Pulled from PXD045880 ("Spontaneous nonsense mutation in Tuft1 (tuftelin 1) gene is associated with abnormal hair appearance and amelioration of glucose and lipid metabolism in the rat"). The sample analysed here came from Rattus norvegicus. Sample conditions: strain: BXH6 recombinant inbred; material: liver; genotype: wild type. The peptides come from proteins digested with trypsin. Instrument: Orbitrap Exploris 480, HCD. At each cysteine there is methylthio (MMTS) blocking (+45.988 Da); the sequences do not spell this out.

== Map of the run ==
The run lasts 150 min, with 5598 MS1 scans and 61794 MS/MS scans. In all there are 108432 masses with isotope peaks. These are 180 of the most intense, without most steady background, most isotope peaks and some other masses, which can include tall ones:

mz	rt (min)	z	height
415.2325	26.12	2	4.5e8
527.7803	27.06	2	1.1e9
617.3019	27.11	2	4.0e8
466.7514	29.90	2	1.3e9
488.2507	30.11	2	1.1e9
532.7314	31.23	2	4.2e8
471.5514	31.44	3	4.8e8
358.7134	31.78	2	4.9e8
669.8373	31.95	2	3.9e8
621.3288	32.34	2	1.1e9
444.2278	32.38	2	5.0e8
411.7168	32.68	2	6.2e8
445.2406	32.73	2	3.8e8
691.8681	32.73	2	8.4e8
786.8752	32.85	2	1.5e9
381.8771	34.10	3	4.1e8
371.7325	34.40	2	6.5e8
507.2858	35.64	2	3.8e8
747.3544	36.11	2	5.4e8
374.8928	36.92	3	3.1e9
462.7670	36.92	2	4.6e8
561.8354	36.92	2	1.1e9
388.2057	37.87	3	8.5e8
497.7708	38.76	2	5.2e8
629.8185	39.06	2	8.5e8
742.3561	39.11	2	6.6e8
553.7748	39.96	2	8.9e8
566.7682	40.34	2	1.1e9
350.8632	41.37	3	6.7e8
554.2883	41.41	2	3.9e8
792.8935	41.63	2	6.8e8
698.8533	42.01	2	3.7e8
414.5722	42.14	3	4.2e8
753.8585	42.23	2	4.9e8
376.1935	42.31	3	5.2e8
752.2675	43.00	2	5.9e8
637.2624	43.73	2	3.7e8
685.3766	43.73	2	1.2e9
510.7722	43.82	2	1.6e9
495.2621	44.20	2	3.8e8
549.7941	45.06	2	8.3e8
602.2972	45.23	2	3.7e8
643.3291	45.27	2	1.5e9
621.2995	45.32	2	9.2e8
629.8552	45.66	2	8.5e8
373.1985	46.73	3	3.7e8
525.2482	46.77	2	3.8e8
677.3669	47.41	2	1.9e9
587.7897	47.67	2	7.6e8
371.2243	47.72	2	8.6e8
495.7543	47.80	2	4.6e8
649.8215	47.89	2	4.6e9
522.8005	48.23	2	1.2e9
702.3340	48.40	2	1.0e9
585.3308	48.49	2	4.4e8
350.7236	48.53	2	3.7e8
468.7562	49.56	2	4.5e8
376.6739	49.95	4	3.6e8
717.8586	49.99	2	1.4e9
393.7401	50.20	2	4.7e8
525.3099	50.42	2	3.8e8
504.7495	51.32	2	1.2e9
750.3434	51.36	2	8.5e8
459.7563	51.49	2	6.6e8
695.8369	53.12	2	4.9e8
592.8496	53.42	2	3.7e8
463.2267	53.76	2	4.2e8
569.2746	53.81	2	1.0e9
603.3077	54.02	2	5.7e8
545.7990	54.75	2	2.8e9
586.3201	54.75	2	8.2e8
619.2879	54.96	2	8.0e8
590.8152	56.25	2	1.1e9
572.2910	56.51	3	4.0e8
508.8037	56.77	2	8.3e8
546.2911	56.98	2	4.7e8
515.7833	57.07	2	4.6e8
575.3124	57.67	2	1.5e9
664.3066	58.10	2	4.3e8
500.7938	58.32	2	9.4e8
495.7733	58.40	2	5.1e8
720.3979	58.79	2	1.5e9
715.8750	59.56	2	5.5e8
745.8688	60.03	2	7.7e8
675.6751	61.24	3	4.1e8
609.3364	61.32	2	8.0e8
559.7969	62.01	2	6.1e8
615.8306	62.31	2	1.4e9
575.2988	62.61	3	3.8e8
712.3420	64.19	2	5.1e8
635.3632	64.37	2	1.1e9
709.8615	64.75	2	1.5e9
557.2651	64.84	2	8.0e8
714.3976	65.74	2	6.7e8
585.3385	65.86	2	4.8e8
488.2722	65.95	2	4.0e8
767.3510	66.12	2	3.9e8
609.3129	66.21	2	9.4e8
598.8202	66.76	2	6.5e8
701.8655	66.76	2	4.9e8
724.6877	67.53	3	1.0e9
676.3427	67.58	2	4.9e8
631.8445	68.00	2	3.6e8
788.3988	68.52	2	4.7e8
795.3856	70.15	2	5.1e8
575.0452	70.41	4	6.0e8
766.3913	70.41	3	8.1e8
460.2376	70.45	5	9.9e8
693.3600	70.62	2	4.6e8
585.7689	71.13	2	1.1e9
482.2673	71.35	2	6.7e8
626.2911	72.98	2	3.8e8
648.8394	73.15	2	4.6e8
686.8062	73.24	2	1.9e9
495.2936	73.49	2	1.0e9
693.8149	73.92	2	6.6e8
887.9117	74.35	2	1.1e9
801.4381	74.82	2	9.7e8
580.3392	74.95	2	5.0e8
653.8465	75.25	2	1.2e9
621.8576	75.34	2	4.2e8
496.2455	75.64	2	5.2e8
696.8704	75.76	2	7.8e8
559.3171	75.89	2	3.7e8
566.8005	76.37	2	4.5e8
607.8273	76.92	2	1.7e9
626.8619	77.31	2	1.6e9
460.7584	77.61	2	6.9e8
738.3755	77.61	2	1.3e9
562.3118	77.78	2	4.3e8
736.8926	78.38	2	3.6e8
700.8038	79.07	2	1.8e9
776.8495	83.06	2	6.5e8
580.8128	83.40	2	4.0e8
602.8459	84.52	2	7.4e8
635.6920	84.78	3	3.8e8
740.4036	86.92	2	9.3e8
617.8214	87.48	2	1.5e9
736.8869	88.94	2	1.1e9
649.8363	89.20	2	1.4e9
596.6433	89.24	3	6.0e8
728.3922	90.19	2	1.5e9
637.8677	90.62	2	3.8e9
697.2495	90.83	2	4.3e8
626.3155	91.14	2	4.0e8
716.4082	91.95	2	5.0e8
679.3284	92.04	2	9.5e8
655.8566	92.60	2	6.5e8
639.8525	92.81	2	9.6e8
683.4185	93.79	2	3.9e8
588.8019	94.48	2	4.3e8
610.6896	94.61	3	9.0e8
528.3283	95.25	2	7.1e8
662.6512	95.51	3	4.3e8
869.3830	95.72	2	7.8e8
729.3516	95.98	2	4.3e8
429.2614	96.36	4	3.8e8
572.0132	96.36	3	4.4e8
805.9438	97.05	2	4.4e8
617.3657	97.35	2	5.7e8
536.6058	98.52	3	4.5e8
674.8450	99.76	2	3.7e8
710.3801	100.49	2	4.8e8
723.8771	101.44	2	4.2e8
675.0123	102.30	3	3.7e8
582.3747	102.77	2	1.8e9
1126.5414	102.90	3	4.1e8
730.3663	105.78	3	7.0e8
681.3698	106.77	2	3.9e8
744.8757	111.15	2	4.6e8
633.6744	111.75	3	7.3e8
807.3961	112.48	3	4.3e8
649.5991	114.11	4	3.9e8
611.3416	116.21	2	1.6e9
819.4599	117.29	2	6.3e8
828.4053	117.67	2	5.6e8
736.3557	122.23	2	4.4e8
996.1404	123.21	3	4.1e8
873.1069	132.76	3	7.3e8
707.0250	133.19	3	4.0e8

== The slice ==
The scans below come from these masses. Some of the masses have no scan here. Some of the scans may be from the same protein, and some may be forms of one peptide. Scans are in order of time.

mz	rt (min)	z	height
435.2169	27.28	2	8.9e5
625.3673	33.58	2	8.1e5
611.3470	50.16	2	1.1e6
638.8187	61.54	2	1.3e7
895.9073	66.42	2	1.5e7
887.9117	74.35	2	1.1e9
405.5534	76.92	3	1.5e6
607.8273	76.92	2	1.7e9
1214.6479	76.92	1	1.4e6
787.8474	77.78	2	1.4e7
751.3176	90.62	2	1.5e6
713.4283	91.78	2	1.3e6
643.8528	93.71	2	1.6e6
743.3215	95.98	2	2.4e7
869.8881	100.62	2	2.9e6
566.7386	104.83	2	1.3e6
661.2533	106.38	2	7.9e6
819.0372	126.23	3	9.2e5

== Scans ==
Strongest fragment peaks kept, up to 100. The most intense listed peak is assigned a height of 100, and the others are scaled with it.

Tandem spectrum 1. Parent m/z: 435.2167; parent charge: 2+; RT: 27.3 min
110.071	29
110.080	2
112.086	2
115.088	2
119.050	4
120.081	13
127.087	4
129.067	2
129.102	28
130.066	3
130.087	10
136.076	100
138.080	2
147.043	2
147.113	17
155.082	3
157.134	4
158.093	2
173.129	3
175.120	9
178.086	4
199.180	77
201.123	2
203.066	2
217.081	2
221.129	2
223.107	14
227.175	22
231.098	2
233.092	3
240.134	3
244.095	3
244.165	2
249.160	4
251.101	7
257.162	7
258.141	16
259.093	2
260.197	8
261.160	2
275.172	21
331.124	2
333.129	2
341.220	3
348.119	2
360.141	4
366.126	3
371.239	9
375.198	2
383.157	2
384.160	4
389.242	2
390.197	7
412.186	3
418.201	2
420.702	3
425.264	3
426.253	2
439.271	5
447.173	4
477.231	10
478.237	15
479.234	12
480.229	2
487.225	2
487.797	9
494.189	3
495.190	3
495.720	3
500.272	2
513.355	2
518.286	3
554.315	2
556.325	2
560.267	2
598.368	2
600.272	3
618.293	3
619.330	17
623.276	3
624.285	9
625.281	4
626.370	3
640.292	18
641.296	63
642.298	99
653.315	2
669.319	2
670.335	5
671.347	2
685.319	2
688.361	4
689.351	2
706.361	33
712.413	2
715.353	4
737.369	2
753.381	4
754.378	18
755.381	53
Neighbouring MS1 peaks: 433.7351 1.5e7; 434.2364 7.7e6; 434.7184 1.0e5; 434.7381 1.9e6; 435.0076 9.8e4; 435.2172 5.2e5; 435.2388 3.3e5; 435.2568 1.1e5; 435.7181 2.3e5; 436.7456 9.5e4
Explained peaks:
y1 +K	147.113
y2 +L	260.197
y3 +E	389.242
y4 +E	518.286
y5 +T	619.330
y6 +S	706.361
b2 +YS	251.101
y1-H2O	129.102
y1-NH3	130.087
y4-H2O	500.272
b2-H2O	233.092
a2	223.107
internal-TEE	360.141
internal-STEE	447.173
Y immonium	136.076
Suggested sequence: YSTEELK (99%)
From: Ring finger protein 213 (Rnf213, A0A8I6AKP6)
Likely co-fragmented peptide: ILYSDQK/2 at m/z 433.73, with b2 227.175, y2 275.172, y3 390.197, y4 477.231, y5 640.292, y6 753.381

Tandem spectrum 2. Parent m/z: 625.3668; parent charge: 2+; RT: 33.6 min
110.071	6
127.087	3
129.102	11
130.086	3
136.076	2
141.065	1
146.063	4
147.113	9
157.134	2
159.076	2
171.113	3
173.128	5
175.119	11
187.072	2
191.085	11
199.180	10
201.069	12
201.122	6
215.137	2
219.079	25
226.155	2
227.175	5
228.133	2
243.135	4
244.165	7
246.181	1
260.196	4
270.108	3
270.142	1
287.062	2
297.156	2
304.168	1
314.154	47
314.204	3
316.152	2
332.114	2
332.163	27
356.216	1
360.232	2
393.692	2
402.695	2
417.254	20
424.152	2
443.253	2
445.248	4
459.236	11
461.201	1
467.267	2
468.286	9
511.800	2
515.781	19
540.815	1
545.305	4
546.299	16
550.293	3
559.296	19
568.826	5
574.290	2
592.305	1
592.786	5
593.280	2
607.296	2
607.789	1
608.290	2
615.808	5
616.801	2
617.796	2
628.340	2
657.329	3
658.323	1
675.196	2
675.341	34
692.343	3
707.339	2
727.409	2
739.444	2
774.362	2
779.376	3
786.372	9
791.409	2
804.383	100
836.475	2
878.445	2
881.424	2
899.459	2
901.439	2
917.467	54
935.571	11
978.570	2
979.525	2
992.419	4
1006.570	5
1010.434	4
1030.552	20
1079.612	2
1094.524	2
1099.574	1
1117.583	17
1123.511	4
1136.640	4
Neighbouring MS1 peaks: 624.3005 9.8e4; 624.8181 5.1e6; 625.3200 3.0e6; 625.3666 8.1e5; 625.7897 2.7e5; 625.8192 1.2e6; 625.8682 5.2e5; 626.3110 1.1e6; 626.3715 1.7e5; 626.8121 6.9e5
Explained peaks:
y1 +K	147.113
y2 +P	244.165
y6	739.444
y8 +PV	935.571
y8++	468.286
y9++ +S	511.800
y10 +G	1079.612
y11 +G	1136.640
y11++	568.826
b2 +LG	171.113
b3 +G	228.133
b10	1006.570
y1-H2O	129.102
y1-NH3	130.086
y2-H2O	226.155
b4-H2O	297.156
a10	978.570
Suggested sequence: LGGSPVERPLPK (90%)
From: Ring finger protein 213 (Rnf213, A0A8I6AKP6)
Likely co-fragmented peptide: MSLIEEEGGKR/2 at m/z 624.82, with y1 175.119, b2 219.079, b3 332.163, y3 360.232, y4 417.254, b4 445.248, y5 546.299, b5 574.290, y6 675.341, y7 804.383, y8 917.467, y9 1030.552, y10 1117.583

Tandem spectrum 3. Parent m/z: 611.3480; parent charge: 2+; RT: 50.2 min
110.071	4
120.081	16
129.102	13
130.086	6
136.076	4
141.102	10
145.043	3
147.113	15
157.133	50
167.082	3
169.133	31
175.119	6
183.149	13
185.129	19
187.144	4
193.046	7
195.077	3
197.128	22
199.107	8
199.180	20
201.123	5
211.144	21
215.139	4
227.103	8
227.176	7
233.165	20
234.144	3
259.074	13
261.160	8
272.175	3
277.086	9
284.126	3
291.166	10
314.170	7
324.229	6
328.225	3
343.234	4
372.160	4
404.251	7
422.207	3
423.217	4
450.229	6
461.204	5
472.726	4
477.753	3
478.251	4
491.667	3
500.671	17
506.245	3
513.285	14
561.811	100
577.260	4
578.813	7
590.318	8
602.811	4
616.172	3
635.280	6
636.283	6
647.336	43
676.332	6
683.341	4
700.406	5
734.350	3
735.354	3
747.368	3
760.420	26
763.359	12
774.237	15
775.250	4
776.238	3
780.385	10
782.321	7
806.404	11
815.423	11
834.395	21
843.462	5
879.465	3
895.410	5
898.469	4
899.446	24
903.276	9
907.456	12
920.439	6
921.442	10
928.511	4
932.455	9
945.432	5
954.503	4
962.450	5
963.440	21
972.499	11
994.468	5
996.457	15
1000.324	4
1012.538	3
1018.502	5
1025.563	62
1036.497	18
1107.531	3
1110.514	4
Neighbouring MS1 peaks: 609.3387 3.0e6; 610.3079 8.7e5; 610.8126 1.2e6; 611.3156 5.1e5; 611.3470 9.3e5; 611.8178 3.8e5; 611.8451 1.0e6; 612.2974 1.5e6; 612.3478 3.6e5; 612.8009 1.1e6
Explained peaks:
y1 +K	147.113
y3 +PV	343.234
y7	700.406
y8 +D	815.423
y9 +I	928.511
y10 +P	1025.563
y10++	513.285
y11++ +P	561.811
b2 +VP	197.128
b9	879.465
y1-H2O	129.102
y1-NH3	130.086
a2	169.133
Suggested sequence: VPPIDTAANPVK (99%)
From: Ring finger protein 213 (Rnf213, A0A8I6AKP6)
Likely co-fragmented peptide: LFEASVETGDR/2 at m/z 612.29, with y1 175.119, b2 261.160, y5 577.260, b6 647.336, y7 763.359, y8 834.395, y9 963.440, y10 1110.514

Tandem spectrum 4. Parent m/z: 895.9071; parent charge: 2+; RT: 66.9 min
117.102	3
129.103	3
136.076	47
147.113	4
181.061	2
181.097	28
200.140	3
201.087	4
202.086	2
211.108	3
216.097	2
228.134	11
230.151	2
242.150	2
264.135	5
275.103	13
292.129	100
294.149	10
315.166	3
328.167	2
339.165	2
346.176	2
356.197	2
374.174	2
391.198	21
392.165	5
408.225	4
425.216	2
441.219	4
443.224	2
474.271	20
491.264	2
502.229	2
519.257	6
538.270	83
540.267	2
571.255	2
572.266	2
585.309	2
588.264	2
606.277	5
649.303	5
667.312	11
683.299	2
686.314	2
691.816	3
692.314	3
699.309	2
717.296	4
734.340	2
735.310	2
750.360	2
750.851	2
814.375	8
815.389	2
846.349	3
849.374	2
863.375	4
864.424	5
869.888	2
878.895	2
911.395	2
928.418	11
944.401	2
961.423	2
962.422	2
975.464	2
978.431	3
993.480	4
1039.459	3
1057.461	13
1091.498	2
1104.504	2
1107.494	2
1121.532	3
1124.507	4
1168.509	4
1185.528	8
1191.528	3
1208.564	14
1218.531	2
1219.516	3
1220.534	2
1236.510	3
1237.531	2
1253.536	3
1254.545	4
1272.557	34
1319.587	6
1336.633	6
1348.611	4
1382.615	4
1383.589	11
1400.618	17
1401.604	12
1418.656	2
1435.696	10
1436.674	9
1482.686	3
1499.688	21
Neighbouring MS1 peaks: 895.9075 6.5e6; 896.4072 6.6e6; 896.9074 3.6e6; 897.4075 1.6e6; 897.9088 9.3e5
Explained peaks:
y1 +K	147.113
y2 +M[Oxidation]	294.149
y3 +F	441.219
y4 +P	538.270
y5 +E	667.312
y6 +F	814.375
y7 +N	928.418
y8 +E	1057.461
y9 +Q	1185.528
y10 +S	1272.557
y11 +Q	1400.618
y12 +V	1499.688
b2 +YQ	292.129
b3 +V	391.198
b4 +Q	519.257
b6 +SQ	734.340
b9 +ENF	1124.507
b10 +E	1253.536
y1-H2O	129.103
y2-CH4SO	230.151
y4-CH4SO	474.271
y5-H2O	649.303
y7-CH4SO	864.424
y7-NH3	911.395
y8-H2O	1039.459
y9-CH4SO	1121.532
y9-NH3	1168.509
y10-CH4SO	1208.564
y10-H2O	1254.545
y11-H2O	1382.615
y11-NH3	1383.589
y11-H2O++	691.816
y12-CH4SO	1435.696
b2-NH3	275.103
b3-NH3	374.174
b4-NH3	502.229
b10-NH3	1236.510
a2	264.135
a4	491.264
internal-QV-CO	200.140
internal-QS	216.097
internal-QV	228.134
internal-VQS	315.166
internal-PFM[Oxidation]	392.165
internal-QVQS	443.224
Y immonium	136.076
y11-H2O++ iso1	692.314
Suggested sequence: YQVQSQENFEPFM[Oxidation]K (99%)
From: Fatty acid-binding protein, liver (Fabp1, P02692)

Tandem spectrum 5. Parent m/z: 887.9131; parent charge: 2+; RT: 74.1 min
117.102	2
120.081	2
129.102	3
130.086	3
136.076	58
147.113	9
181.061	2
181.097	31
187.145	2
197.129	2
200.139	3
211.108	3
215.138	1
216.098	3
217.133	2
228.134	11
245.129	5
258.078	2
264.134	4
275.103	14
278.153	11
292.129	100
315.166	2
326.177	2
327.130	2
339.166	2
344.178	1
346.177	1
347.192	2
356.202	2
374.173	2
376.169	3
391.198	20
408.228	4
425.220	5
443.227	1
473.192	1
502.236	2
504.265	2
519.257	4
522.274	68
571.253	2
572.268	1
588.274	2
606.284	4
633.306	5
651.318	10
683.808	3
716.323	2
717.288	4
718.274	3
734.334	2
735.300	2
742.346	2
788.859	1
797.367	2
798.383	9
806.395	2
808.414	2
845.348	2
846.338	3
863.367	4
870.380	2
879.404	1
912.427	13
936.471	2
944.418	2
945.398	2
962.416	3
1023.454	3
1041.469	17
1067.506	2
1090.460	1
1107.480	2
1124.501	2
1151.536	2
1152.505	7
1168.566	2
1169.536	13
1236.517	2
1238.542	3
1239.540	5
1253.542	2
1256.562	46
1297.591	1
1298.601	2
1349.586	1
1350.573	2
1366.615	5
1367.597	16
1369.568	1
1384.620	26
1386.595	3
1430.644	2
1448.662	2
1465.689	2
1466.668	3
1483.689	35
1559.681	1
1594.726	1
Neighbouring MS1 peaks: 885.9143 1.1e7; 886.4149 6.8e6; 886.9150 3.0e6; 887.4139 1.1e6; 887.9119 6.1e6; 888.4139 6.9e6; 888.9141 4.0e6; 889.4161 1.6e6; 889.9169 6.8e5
Against scan 4, the neutral mass is about 15.99 Da lighter. The peaks in common include that scan's b2, b3, b4, b9, b10 and y1. Shifted by that mass: that scan's y2 to 278.153, y3 to 425.220, y4 to 522.274, y5 to 651.318, y6 to 798.383.
Explained peaks:
y1 +K	147.113
y2 +M	278.153
y3 +F	425.220
y4 +P	522.274
y5 +E	651.318
y6 +F	798.383
y7 +N	912.427
y8 +E	1041.469
y9 +Q	1169.536
y10 +S	1256.562
y11 +Q	1384.620
y12 +V	1483.689
y12++	742.346
b2 +YQ	292.129
b3 +V	391.198
b4 +Q	519.257
b5 +S	606.284
b9	1124.501
b10 +E	1253.542
y1-H2O	129.102
y1-NH3	130.086
y4-H2O	504.265
y5-H2O	633.306
y8-H2O	1023.454
y9-NH3	1152.505
y10-H2O	1238.542
y10-NH3	1239.540
y11-H2O	1366.615
y11-NH3	1367.597
y11-H2O++	683.808
y12-H2O	1465.689
y12-NH3	1466.668
y13-NH3	1594.726
y13-H2O++	797.367
b2-NH3	275.103
b3-NH3	374.173
b5-H2O	588.274
b9-NH3	1107.480
b10-NH3	1236.517
a2	264.134
p-NH3++	879.404
internal-QV-CO	200.139
internal-QS	216.098
internal-PF-CO	217.133
internal-QV	228.134
internal-PF	245.129
internal-VQS	315.166
internal-PFM	376.169
internal-QVQS	443.227
F immonium	120.081
Y immonium	136.076
Suggested sequence: YQVQSQENFEPFMK (99%)
From: Fatty acid-binding protein, liver (Fabp1, P02692)

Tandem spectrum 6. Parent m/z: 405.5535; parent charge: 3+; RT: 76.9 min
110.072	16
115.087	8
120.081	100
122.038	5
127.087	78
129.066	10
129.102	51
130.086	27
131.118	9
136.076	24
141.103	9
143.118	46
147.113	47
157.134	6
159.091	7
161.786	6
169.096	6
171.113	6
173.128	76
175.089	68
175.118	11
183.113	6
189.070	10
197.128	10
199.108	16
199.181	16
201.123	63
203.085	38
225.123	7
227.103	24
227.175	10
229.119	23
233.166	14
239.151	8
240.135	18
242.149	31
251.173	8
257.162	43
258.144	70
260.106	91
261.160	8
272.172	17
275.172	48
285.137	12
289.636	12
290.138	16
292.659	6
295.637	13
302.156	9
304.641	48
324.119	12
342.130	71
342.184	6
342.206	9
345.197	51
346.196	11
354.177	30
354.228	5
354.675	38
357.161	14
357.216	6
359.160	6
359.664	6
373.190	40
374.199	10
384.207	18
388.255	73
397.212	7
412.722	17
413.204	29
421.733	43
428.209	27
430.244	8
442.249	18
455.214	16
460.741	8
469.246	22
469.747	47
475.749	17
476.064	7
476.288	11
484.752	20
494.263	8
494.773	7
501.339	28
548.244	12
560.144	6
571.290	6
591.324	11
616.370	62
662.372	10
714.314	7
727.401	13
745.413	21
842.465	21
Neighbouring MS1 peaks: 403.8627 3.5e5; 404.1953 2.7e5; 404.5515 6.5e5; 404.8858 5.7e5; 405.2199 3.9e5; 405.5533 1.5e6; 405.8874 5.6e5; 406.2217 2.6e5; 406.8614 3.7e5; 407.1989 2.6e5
Explained peaks:
y1 +K	147.113
y2 +Q	275.172
y3 +I	388.255
y4 +L	501.339
y4++	251.173
y5 +D	616.370
y6 +E	745.413
y7 +P	842.465
y7++	421.733
b2 +AM	203.085
b3 +G	260.106
b4 +L	373.190
b7 +PED	714.314
y1-H2O	129.102
y1-NH3	130.086
y2-H2O	257.162
y2-NH3	258.144
y6-H2O	727.401
a2	175.089
a4	345.197
internal-PED-H2O	324.119
internal-PED	342.130
internal-LPED	455.214
Suggested sequence: AMGLPEDLIQK (99%)
From: Fatty acid-binding protein, liver (Fabp1, P02692)

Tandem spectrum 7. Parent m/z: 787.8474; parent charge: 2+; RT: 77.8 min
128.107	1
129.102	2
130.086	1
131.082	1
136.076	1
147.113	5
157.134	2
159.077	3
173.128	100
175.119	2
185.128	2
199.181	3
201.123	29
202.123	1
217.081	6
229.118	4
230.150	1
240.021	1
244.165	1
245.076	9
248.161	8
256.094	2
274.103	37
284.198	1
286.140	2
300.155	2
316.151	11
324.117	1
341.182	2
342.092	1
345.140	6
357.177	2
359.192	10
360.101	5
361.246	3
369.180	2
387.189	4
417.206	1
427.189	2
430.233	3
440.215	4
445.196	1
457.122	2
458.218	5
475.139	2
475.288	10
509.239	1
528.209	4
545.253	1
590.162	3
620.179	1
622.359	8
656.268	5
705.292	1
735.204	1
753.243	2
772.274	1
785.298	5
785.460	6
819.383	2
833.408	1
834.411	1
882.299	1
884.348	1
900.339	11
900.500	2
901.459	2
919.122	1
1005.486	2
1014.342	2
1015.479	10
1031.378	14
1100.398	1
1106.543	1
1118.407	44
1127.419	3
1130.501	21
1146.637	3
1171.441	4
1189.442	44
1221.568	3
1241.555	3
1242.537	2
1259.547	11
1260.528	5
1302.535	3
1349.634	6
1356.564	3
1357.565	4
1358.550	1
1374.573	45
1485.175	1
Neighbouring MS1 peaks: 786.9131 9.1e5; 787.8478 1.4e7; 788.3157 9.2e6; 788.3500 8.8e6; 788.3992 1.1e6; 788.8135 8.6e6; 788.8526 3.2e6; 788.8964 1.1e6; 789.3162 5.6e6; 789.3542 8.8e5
Explained peaks:
y1 +K	147.113
y2 +T	248.161
y3 +L	361.246
y4 +N	475.288
y5 +F	622.359
y8 +DDY	1015.479
y9 +D	1130.501
y10 +E	1259.547
y11 +D	1374.573
b2 +SI	201.123
b3 +D	316.151
b4 +E	445.196
b9	1100.398
y1-H2O	129.102
y1-NH3	130.086
y2-H2O	230.150
y11-H2O	1356.564
b4-H2O	427.189
b7-H2O	772.274
a2	173.128
internal-DE-CO	217.081
internal-ID	229.118
internal-DE	245.076
Y immonium	136.076
y11-H2O iso1	1357.565
Suggested sequence: SIDEDDDYFNLTK (99%)
From: Serine/threonine-protein phosphatase CPPED1 (Cpped1, Q66H71)
Likely co-fragmented peptide: TGDIASMDEQGFCR/2 at m/z 788.32, with b2 159.077, y1 175.119, b3 274.103, y2 324.117, b4 387.189, y4 528.209, y5 656.268, y7 900.339, y8 1031.378, y9 1118.407, y10 1189.442, y11 1302.535

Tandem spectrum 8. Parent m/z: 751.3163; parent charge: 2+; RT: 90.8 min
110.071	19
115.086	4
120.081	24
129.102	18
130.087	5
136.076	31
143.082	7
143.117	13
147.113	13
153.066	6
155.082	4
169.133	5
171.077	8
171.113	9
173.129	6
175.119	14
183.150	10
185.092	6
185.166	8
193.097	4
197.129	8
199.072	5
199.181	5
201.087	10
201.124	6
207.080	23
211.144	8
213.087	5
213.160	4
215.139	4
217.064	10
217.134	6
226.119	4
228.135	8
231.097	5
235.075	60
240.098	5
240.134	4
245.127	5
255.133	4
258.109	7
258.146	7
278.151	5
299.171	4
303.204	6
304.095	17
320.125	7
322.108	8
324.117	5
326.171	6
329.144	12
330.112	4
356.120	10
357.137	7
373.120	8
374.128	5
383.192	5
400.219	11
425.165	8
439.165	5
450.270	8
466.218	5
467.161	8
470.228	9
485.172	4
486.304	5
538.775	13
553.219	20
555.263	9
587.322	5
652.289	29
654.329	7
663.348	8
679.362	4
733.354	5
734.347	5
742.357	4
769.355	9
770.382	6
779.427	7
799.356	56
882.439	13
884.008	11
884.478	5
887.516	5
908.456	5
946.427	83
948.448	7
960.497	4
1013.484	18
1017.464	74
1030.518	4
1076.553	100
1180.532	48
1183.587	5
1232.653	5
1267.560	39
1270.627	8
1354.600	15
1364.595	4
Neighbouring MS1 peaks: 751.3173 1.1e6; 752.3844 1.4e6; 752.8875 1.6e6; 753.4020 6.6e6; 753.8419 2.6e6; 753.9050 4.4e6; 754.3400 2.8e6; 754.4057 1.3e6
Explained peaks:
y1 +R	175.119
y2 +C	324.117
y3 +T	425.165
y4 +Q	553.219
y5 +V	652.289
y6 +F	799.356
y7 +F	946.427
y8 +A	1017.464
y9 +Y	1180.532
y10 +S	1267.560
y11 +S	1354.600
b2 +M[Oxidation]S	235.075
b3 +S	322.108
b4 +Y	485.172
b2-CH4SO	171.077
b2-H2O	217.064
b3-CH4SO	258.109
b3-H2O	304.095
b4-H2O	467.161
a2	207.080
internal-VQ	228.135
F immonium	120.081
Y immonium	136.076
Suggested sequence: M[Oxidation]SSYAFFVQTCR (99%)
From: High mobility group protein B1 (Hmgb1, P63159) (or a close relative)

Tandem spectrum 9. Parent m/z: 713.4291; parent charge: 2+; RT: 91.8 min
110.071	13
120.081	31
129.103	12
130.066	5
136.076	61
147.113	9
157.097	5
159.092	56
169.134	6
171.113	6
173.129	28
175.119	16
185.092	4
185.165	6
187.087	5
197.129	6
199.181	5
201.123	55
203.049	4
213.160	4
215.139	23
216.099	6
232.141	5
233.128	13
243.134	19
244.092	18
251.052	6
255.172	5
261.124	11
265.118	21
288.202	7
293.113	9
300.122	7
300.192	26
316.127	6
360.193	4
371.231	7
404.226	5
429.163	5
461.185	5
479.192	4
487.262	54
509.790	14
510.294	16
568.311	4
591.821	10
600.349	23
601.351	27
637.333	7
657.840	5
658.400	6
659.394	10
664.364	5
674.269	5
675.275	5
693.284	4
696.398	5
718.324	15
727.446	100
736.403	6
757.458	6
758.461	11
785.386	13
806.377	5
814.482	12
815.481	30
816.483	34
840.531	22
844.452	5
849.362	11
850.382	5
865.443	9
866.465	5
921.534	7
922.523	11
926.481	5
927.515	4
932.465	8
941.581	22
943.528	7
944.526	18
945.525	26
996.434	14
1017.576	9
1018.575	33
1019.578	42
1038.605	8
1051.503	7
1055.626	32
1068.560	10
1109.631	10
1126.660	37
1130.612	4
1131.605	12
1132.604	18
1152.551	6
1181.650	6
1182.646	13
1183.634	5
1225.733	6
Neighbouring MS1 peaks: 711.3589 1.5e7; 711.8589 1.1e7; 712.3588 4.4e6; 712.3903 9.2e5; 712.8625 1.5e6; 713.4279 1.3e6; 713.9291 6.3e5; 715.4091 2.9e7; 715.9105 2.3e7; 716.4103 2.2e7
Explained peaks:
y1 +R	175.119
y3 +QT	404.226
y6 +PLL	727.446
y7 +L	840.531
y8 +T	941.581
y9 +N	1055.626
y10 +A	1126.660
y11 +V	1225.733
b2 +SL	201.123
b3 +V	300.192
b4 +A	371.231
y9-NH3	1038.605
y10-NH3	1109.631
b6-H2O	568.311
a2	173.129
Suggested sequence: SLVANTLPLLQTR (99%)
From: Ring finger protein 213 (Rnf213, A0A8I6AKP6)

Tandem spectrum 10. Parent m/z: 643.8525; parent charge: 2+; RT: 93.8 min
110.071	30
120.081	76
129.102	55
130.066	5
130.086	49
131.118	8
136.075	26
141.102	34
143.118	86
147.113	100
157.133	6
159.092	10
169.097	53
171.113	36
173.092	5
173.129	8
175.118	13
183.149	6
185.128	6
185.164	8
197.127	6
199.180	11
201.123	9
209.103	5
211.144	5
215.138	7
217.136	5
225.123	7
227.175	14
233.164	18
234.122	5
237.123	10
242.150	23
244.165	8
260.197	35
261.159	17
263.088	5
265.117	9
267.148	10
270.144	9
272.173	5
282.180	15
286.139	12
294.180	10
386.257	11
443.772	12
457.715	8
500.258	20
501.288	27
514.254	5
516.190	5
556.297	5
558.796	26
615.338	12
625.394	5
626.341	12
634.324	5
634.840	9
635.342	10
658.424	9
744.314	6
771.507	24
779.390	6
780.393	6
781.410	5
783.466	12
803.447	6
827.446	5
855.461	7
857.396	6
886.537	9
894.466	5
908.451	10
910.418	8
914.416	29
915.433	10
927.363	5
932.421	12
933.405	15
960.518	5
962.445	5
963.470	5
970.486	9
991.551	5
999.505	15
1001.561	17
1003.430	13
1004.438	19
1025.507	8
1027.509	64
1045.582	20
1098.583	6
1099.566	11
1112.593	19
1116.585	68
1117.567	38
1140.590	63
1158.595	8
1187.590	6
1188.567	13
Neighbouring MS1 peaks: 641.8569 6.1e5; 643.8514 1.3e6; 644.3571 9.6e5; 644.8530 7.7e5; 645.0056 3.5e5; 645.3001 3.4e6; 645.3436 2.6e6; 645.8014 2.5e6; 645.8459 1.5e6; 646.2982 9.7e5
Explained peaks:
y1 +K	147.113
y2 +L	260.197
y5 +REL	658.424
y6 +L	771.507
y6++	386.257
y7 +D	886.537
y7++	443.772
y8 +D	1001.561
y8++	501.288
y9 +D	1116.585
y9++	558.796
y10++ +L	615.338
b2 +GL	171.113
b3 +D	286.139
b5 +DD	516.190
b8 +LRE	914.416
b8++	457.715
b9 +L	1027.509
b9++	514.254
b10 +L	1140.590
y1-H2O	129.102
y1-NH3	130.086
y9-H2O	1098.583
y9-NH3	1099.566
a2	143.118
a9	999.505
a10	1112.593
p-H2O++	634.840
p-NH3++	635.342
internal-LL-CO	199.180
internal-LL	227.175
Suggested sequence: GLDDDLRELLK (99%)
From: Serine/threonine-protein phosphatase CPPED1 (Cpped1, Q66H71)

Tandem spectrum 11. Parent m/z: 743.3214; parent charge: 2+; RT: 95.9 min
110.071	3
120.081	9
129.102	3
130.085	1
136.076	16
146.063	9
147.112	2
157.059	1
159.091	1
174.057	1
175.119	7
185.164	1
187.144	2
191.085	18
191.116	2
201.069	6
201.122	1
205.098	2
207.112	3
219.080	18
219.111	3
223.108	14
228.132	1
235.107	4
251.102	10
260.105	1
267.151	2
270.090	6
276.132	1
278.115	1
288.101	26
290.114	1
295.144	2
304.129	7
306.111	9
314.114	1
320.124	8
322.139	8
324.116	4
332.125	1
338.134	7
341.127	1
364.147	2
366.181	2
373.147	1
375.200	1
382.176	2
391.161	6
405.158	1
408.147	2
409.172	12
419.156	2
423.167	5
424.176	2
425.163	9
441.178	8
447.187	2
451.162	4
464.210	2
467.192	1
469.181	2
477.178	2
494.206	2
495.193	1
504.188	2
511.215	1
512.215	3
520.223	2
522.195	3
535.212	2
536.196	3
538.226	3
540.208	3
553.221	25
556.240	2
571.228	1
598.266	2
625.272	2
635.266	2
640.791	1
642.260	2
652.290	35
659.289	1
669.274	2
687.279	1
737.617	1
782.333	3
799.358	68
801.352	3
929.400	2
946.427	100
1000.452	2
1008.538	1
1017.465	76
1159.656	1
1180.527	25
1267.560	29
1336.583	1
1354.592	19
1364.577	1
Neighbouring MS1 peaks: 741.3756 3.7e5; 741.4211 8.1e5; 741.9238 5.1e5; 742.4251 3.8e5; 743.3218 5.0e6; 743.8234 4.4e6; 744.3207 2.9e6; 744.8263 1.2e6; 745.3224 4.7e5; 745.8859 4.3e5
Against scan 8, the neutral mass is about 15.99 Da lighter. Recurring here: scan 8's y4, y5, y6, y7, y8, y9, y10 and y11. Shifted by that mass: that scan's b2 to 219.080, b3 to 306.111.
Explained peaks:
y1 +R	175.119
y2 +C	324.116
y3 +T	425.163
y4 +Q	553.221
y5 +V	652.290
y6 +F	799.358
y7 +F	946.427
y8 +A	1017.465
y9 +Y	1180.527
y10 +S	1267.560
y11 +S	1354.592
b2 +MS	219.080
b3 +S	306.111
b5 +YA	540.208
b6 +F	687.279
y4-H2O	535.212
y4-NH3	536.196
y5-NH3	635.266
y6-NH3	782.333
y7-NH3	929.400
y10-H2O++	625.272
y11-H2O	1336.583
b2-H2O	201.069
b3-H2O	288.101
b4-H2O	451.162
b6-H2O	669.274
a2	191.085
a3	278.115
a5	512.215
a6	659.289
internal-AF-CO	191.116
internal-YA-CO	207.112
internal-AF	219.111
internal-SY-CO	223.108
internal-VQ	228.132
internal-YA	235.107
internal-SY	251.102
internal-FF-CO	267.151
internal-FF	295.144
internal-SYA-H2O	304.129
internal-SSY-H2O	320.124
internal-SYA	322.139
internal-SSY	338.134
internal-AFF	366.181
internal-FVQ	375.200
internal-YAF	382.176
internal-SSYA	409.172
F immonium	120.081
Y immonium	136.076
Suggested sequence: MSSYAFFVQTCR (99%)
From: High mobility group protein B1 (Hmgb1, P63159) (or a close relative)

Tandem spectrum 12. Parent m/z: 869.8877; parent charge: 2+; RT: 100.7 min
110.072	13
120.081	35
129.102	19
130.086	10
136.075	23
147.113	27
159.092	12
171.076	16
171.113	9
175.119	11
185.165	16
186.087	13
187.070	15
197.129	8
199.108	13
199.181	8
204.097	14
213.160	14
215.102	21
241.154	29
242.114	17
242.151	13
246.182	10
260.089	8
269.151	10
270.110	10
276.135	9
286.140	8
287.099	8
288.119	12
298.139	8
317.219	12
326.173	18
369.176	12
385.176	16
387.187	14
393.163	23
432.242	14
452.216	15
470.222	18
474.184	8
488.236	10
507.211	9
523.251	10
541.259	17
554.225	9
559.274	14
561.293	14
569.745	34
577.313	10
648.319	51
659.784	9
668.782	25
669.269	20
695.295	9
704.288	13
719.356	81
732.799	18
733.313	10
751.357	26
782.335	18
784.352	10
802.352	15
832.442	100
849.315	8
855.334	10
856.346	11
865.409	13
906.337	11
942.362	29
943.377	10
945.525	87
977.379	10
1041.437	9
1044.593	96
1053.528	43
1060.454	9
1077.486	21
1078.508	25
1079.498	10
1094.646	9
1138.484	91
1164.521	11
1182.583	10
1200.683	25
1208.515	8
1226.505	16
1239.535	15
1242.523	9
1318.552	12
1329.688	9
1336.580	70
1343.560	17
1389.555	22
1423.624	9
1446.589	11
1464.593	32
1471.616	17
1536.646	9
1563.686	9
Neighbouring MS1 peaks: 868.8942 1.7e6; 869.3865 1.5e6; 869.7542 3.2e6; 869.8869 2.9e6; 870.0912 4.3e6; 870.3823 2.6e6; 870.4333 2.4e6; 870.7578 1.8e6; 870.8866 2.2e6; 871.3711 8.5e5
Explained peaks:
y1 +R	175.119
y4 +VMC	554.225
y6 +WD	855.334
y7 +S	942.362
y8 +V	1041.437
y9 +P	1138.484
y9++	569.745
y10 +T	1239.535
y11 +P	1336.580
y12 +S	1423.624
b2 +VD	215.102
y11-H2O++	659.784
b3-H2O	298.139
b4-H2O	385.176
W immonium	159.092
Suggested sequence: VDTSPTPVSWDVMCR (99%)
From: NADH dehydrogenase [ubiquinone] 1 beta subcomplex subunit 8, mitochondrial (Ndufb8, B2RYS8)

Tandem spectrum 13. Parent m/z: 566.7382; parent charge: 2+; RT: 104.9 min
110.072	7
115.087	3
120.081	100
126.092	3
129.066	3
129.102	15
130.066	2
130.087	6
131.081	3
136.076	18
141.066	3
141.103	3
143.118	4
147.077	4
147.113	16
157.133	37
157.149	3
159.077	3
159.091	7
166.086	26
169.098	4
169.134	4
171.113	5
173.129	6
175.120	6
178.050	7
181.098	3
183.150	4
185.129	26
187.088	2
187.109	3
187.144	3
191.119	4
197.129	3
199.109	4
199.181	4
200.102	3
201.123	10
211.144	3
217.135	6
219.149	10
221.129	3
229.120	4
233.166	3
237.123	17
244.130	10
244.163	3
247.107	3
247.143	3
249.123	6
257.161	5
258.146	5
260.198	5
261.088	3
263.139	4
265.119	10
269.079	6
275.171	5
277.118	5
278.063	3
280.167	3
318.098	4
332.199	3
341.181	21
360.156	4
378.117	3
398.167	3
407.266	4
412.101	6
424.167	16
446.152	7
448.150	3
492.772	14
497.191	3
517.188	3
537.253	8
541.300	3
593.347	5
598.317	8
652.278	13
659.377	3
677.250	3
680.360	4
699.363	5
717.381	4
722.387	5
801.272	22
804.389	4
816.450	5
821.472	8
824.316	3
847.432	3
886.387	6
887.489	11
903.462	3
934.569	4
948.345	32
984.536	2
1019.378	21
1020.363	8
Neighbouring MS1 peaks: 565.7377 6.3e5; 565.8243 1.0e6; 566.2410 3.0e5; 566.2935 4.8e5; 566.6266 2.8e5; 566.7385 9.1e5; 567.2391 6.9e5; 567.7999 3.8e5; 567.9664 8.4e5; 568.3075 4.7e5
Explained peaks:
y1 +K	147.113
y2 +Q	275.171
y3 +C	424.167
y4 +I	537.253
y5 +D	652.278
y6 +C	801.272
y7 +F	948.345
y8 +A	1019.378
b2 +LA	185.129
b3 +F	332.199
y1-H2O	129.102
y1-NH3	130.087
y2-H2O	257.161
y2-NH3	258.146
a2	157.133
internal-CDI	378.117
internal-FCD	412.101
F immonium	120.081
Suggested sequence: LAFCDICQK (99%)
From: RAF proto-oncogene serine/threonine-protein kinase (Raf1, P11345)

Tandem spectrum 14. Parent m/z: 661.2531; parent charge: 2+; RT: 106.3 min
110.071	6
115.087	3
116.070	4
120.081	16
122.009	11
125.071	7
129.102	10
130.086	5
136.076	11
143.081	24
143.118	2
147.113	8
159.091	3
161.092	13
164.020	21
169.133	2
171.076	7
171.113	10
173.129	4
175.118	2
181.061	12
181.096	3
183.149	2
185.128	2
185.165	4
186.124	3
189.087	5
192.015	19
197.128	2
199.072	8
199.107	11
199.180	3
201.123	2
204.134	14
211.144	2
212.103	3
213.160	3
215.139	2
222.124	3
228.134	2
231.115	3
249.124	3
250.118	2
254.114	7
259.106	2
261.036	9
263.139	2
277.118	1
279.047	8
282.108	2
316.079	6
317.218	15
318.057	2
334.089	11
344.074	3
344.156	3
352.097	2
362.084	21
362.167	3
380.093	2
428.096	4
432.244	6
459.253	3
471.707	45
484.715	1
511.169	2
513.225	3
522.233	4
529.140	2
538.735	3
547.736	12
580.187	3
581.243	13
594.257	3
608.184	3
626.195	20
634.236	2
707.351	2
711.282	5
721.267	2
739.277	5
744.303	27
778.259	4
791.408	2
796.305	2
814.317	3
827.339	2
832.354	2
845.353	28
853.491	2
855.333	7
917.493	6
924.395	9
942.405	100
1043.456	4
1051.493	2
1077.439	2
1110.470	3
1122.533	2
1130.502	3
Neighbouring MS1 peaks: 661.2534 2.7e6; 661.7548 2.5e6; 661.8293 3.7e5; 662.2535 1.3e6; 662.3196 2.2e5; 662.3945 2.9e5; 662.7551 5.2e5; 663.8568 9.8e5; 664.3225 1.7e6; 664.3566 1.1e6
Explained peaks:
y1 +K	147.113
y2 +G	204.134
y3 +L	317.218
y4 +D	432.244
y5 +C	581.243
y6 +Y	744.303
y7 +T	845.353
y8 +P	942.405
y8++	471.707
y9 +T	1043.456
y9++	522.233
b1 +[Acetyl]-C	192.015
b2 +S	279.047
b3 +T	380.093
y1-H2O	129.102
y1-NH3	130.086
y2-H2O	186.124
y7-H2O	827.339
y8-H2O	924.395
y9-H2O++	513.225
b2-H2O	261.036
b3-H2O	362.084
a1	164.020
a3	352.097
internal-LG-CO	143.118
internal-ST-CO	161.092
internal-ST-H2O	171.076
internal-LG	171.113
internal-TP-H2O	181.096
internal-ST	189.087
internal-TP	199.107
internal-YCD	428.096
internal-PTYC	511.169
internal-TYCD	529.140
internal-PTYCD	626.195
internal-PTYCDL	739.277
Y immonium	136.076
Suggested sequence: [Acetyl]-CSTPTYCDLGK (99%)
From: Non-selective voltage-gated ion channel VDAC3 (Vdac3, Q9R1Z0)

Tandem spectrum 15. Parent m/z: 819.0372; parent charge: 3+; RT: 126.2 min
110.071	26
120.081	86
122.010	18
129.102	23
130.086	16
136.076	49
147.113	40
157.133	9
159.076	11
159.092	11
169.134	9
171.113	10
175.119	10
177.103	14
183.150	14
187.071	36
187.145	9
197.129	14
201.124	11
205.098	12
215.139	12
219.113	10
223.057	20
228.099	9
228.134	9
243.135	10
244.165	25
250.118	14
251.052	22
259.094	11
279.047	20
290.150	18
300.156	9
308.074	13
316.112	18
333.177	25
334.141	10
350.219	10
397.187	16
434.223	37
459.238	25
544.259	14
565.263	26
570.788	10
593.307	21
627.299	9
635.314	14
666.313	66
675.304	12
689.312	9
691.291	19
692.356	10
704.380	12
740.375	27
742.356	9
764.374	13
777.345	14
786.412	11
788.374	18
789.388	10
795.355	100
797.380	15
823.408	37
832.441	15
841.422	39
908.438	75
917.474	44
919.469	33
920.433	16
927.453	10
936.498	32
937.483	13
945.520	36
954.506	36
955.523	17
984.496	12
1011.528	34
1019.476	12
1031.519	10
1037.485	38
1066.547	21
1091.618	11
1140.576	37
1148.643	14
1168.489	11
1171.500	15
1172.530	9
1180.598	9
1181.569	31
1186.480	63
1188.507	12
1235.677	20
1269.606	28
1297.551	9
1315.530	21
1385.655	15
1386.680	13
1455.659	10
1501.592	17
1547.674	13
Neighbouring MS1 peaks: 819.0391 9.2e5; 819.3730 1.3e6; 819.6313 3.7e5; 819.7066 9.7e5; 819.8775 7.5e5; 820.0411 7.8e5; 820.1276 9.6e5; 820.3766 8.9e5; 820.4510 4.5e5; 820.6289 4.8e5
Explained peaks:
y1 +K	147.113
y3 +GE	333.177
y4 +T	434.223
y5 +M	565.263
y6 +T	666.313
y7 +E	795.355
y8 +L	908.438
y9 +E	1037.485
y10 +C	1186.480
y11 +E	1315.530
y13 +GE	1501.592
b3 +VIH	350.219
b5 +NE	593.307
b6 +F	740.375
b7 +T	841.422
b8 +L	954.506
b9 +G	1011.528
b10 +E	1140.576
b10++	570.788
b11 +E	1269.606
b11++	635.314
y1-H2O	129.102
y1-NH3	130.086
y7-H2O	777.345
y9-H2O	1019.476
b7-H2O	823.408
b8-H2O	936.498
b8-NH3	937.483
internal-TG	159.076
internal-LG	171.113
internal-GE	187.071
internal-TL-CO	187.145
internal-TL-H2O	197.129
internal-TL	215.139
internal-EL	243.135
internal-EC-CO	251.052
internal-EE	259.094
internal-EC	279.047
internal-LGE	300.156
internal-GEE	316.112
internal-TMT	334.141
H immonium	110.071
F immonium	120.081
Suggested sequence: VIHNEFTLGEECELETMTGEK (99%)
From: Fatty acid-binding protein, liver (Fabp1, P02692)

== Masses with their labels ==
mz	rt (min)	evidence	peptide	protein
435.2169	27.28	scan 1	YSTEELK	Rnf213
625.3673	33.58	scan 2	LGGSPVERPLPK	Rnf213
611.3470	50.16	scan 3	VPPIDTAANPVK	Rnf213
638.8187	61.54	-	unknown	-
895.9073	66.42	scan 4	YQVQSQENFEPFM[Oxidation]K	Fabp1
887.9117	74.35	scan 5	YQVQSQENFEPFMK	Fabp1
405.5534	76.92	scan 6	AMGLPEDLIQK	Fabp1
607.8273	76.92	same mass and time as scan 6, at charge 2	AMGLPEDLIQK	Fabp1
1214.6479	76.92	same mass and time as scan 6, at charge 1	AMGLPEDLIQK	Fabp1
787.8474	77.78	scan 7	SIDEDDDYFNLTK	Cpped1
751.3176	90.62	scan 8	M[Oxidation]SSYAFFVQTCR	Hmgb1 (or a close relative)
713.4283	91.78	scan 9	SLVANTLPLLQTR	Rnf213
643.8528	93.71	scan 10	GLDDDLRELLK	Cpped1
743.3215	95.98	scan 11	MSSYAFFVQTCR	Hmgb1 (or a close relative)
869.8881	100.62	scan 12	VDTSPTPVSWDVMCR	Ndufb8
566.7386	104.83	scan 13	LAFCDICQK	Raf1
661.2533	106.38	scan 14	[Acetyl]-CSTPTYCDLGK	Vdac3
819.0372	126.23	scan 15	VIHNEFTLGEECELETMTGEK	Fabp1

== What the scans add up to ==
- Scans 1, 2, 3 and 9: 4 peptides of Ring finger protein 213 (Rnf213, A0A8I6AKP6). These scans cover residues 256-267, 1553-1559, 1784-1795 and 4377-4389 of its 5158 residues.
- Scans 4, 5, 6 and 15: 3 peptides of Fatty acid-binding protein, liver (Fabp1, P02692). These scans cover residues 7-31 and 58-78 of its 127 residues.
- Scans 7 and 10: 2 peptides of Serine/threonine-protein phosphatase CPPED1 (Cpped1, Q66H71). These scans cover residues 212-224 and 301-311 of its 312 residues.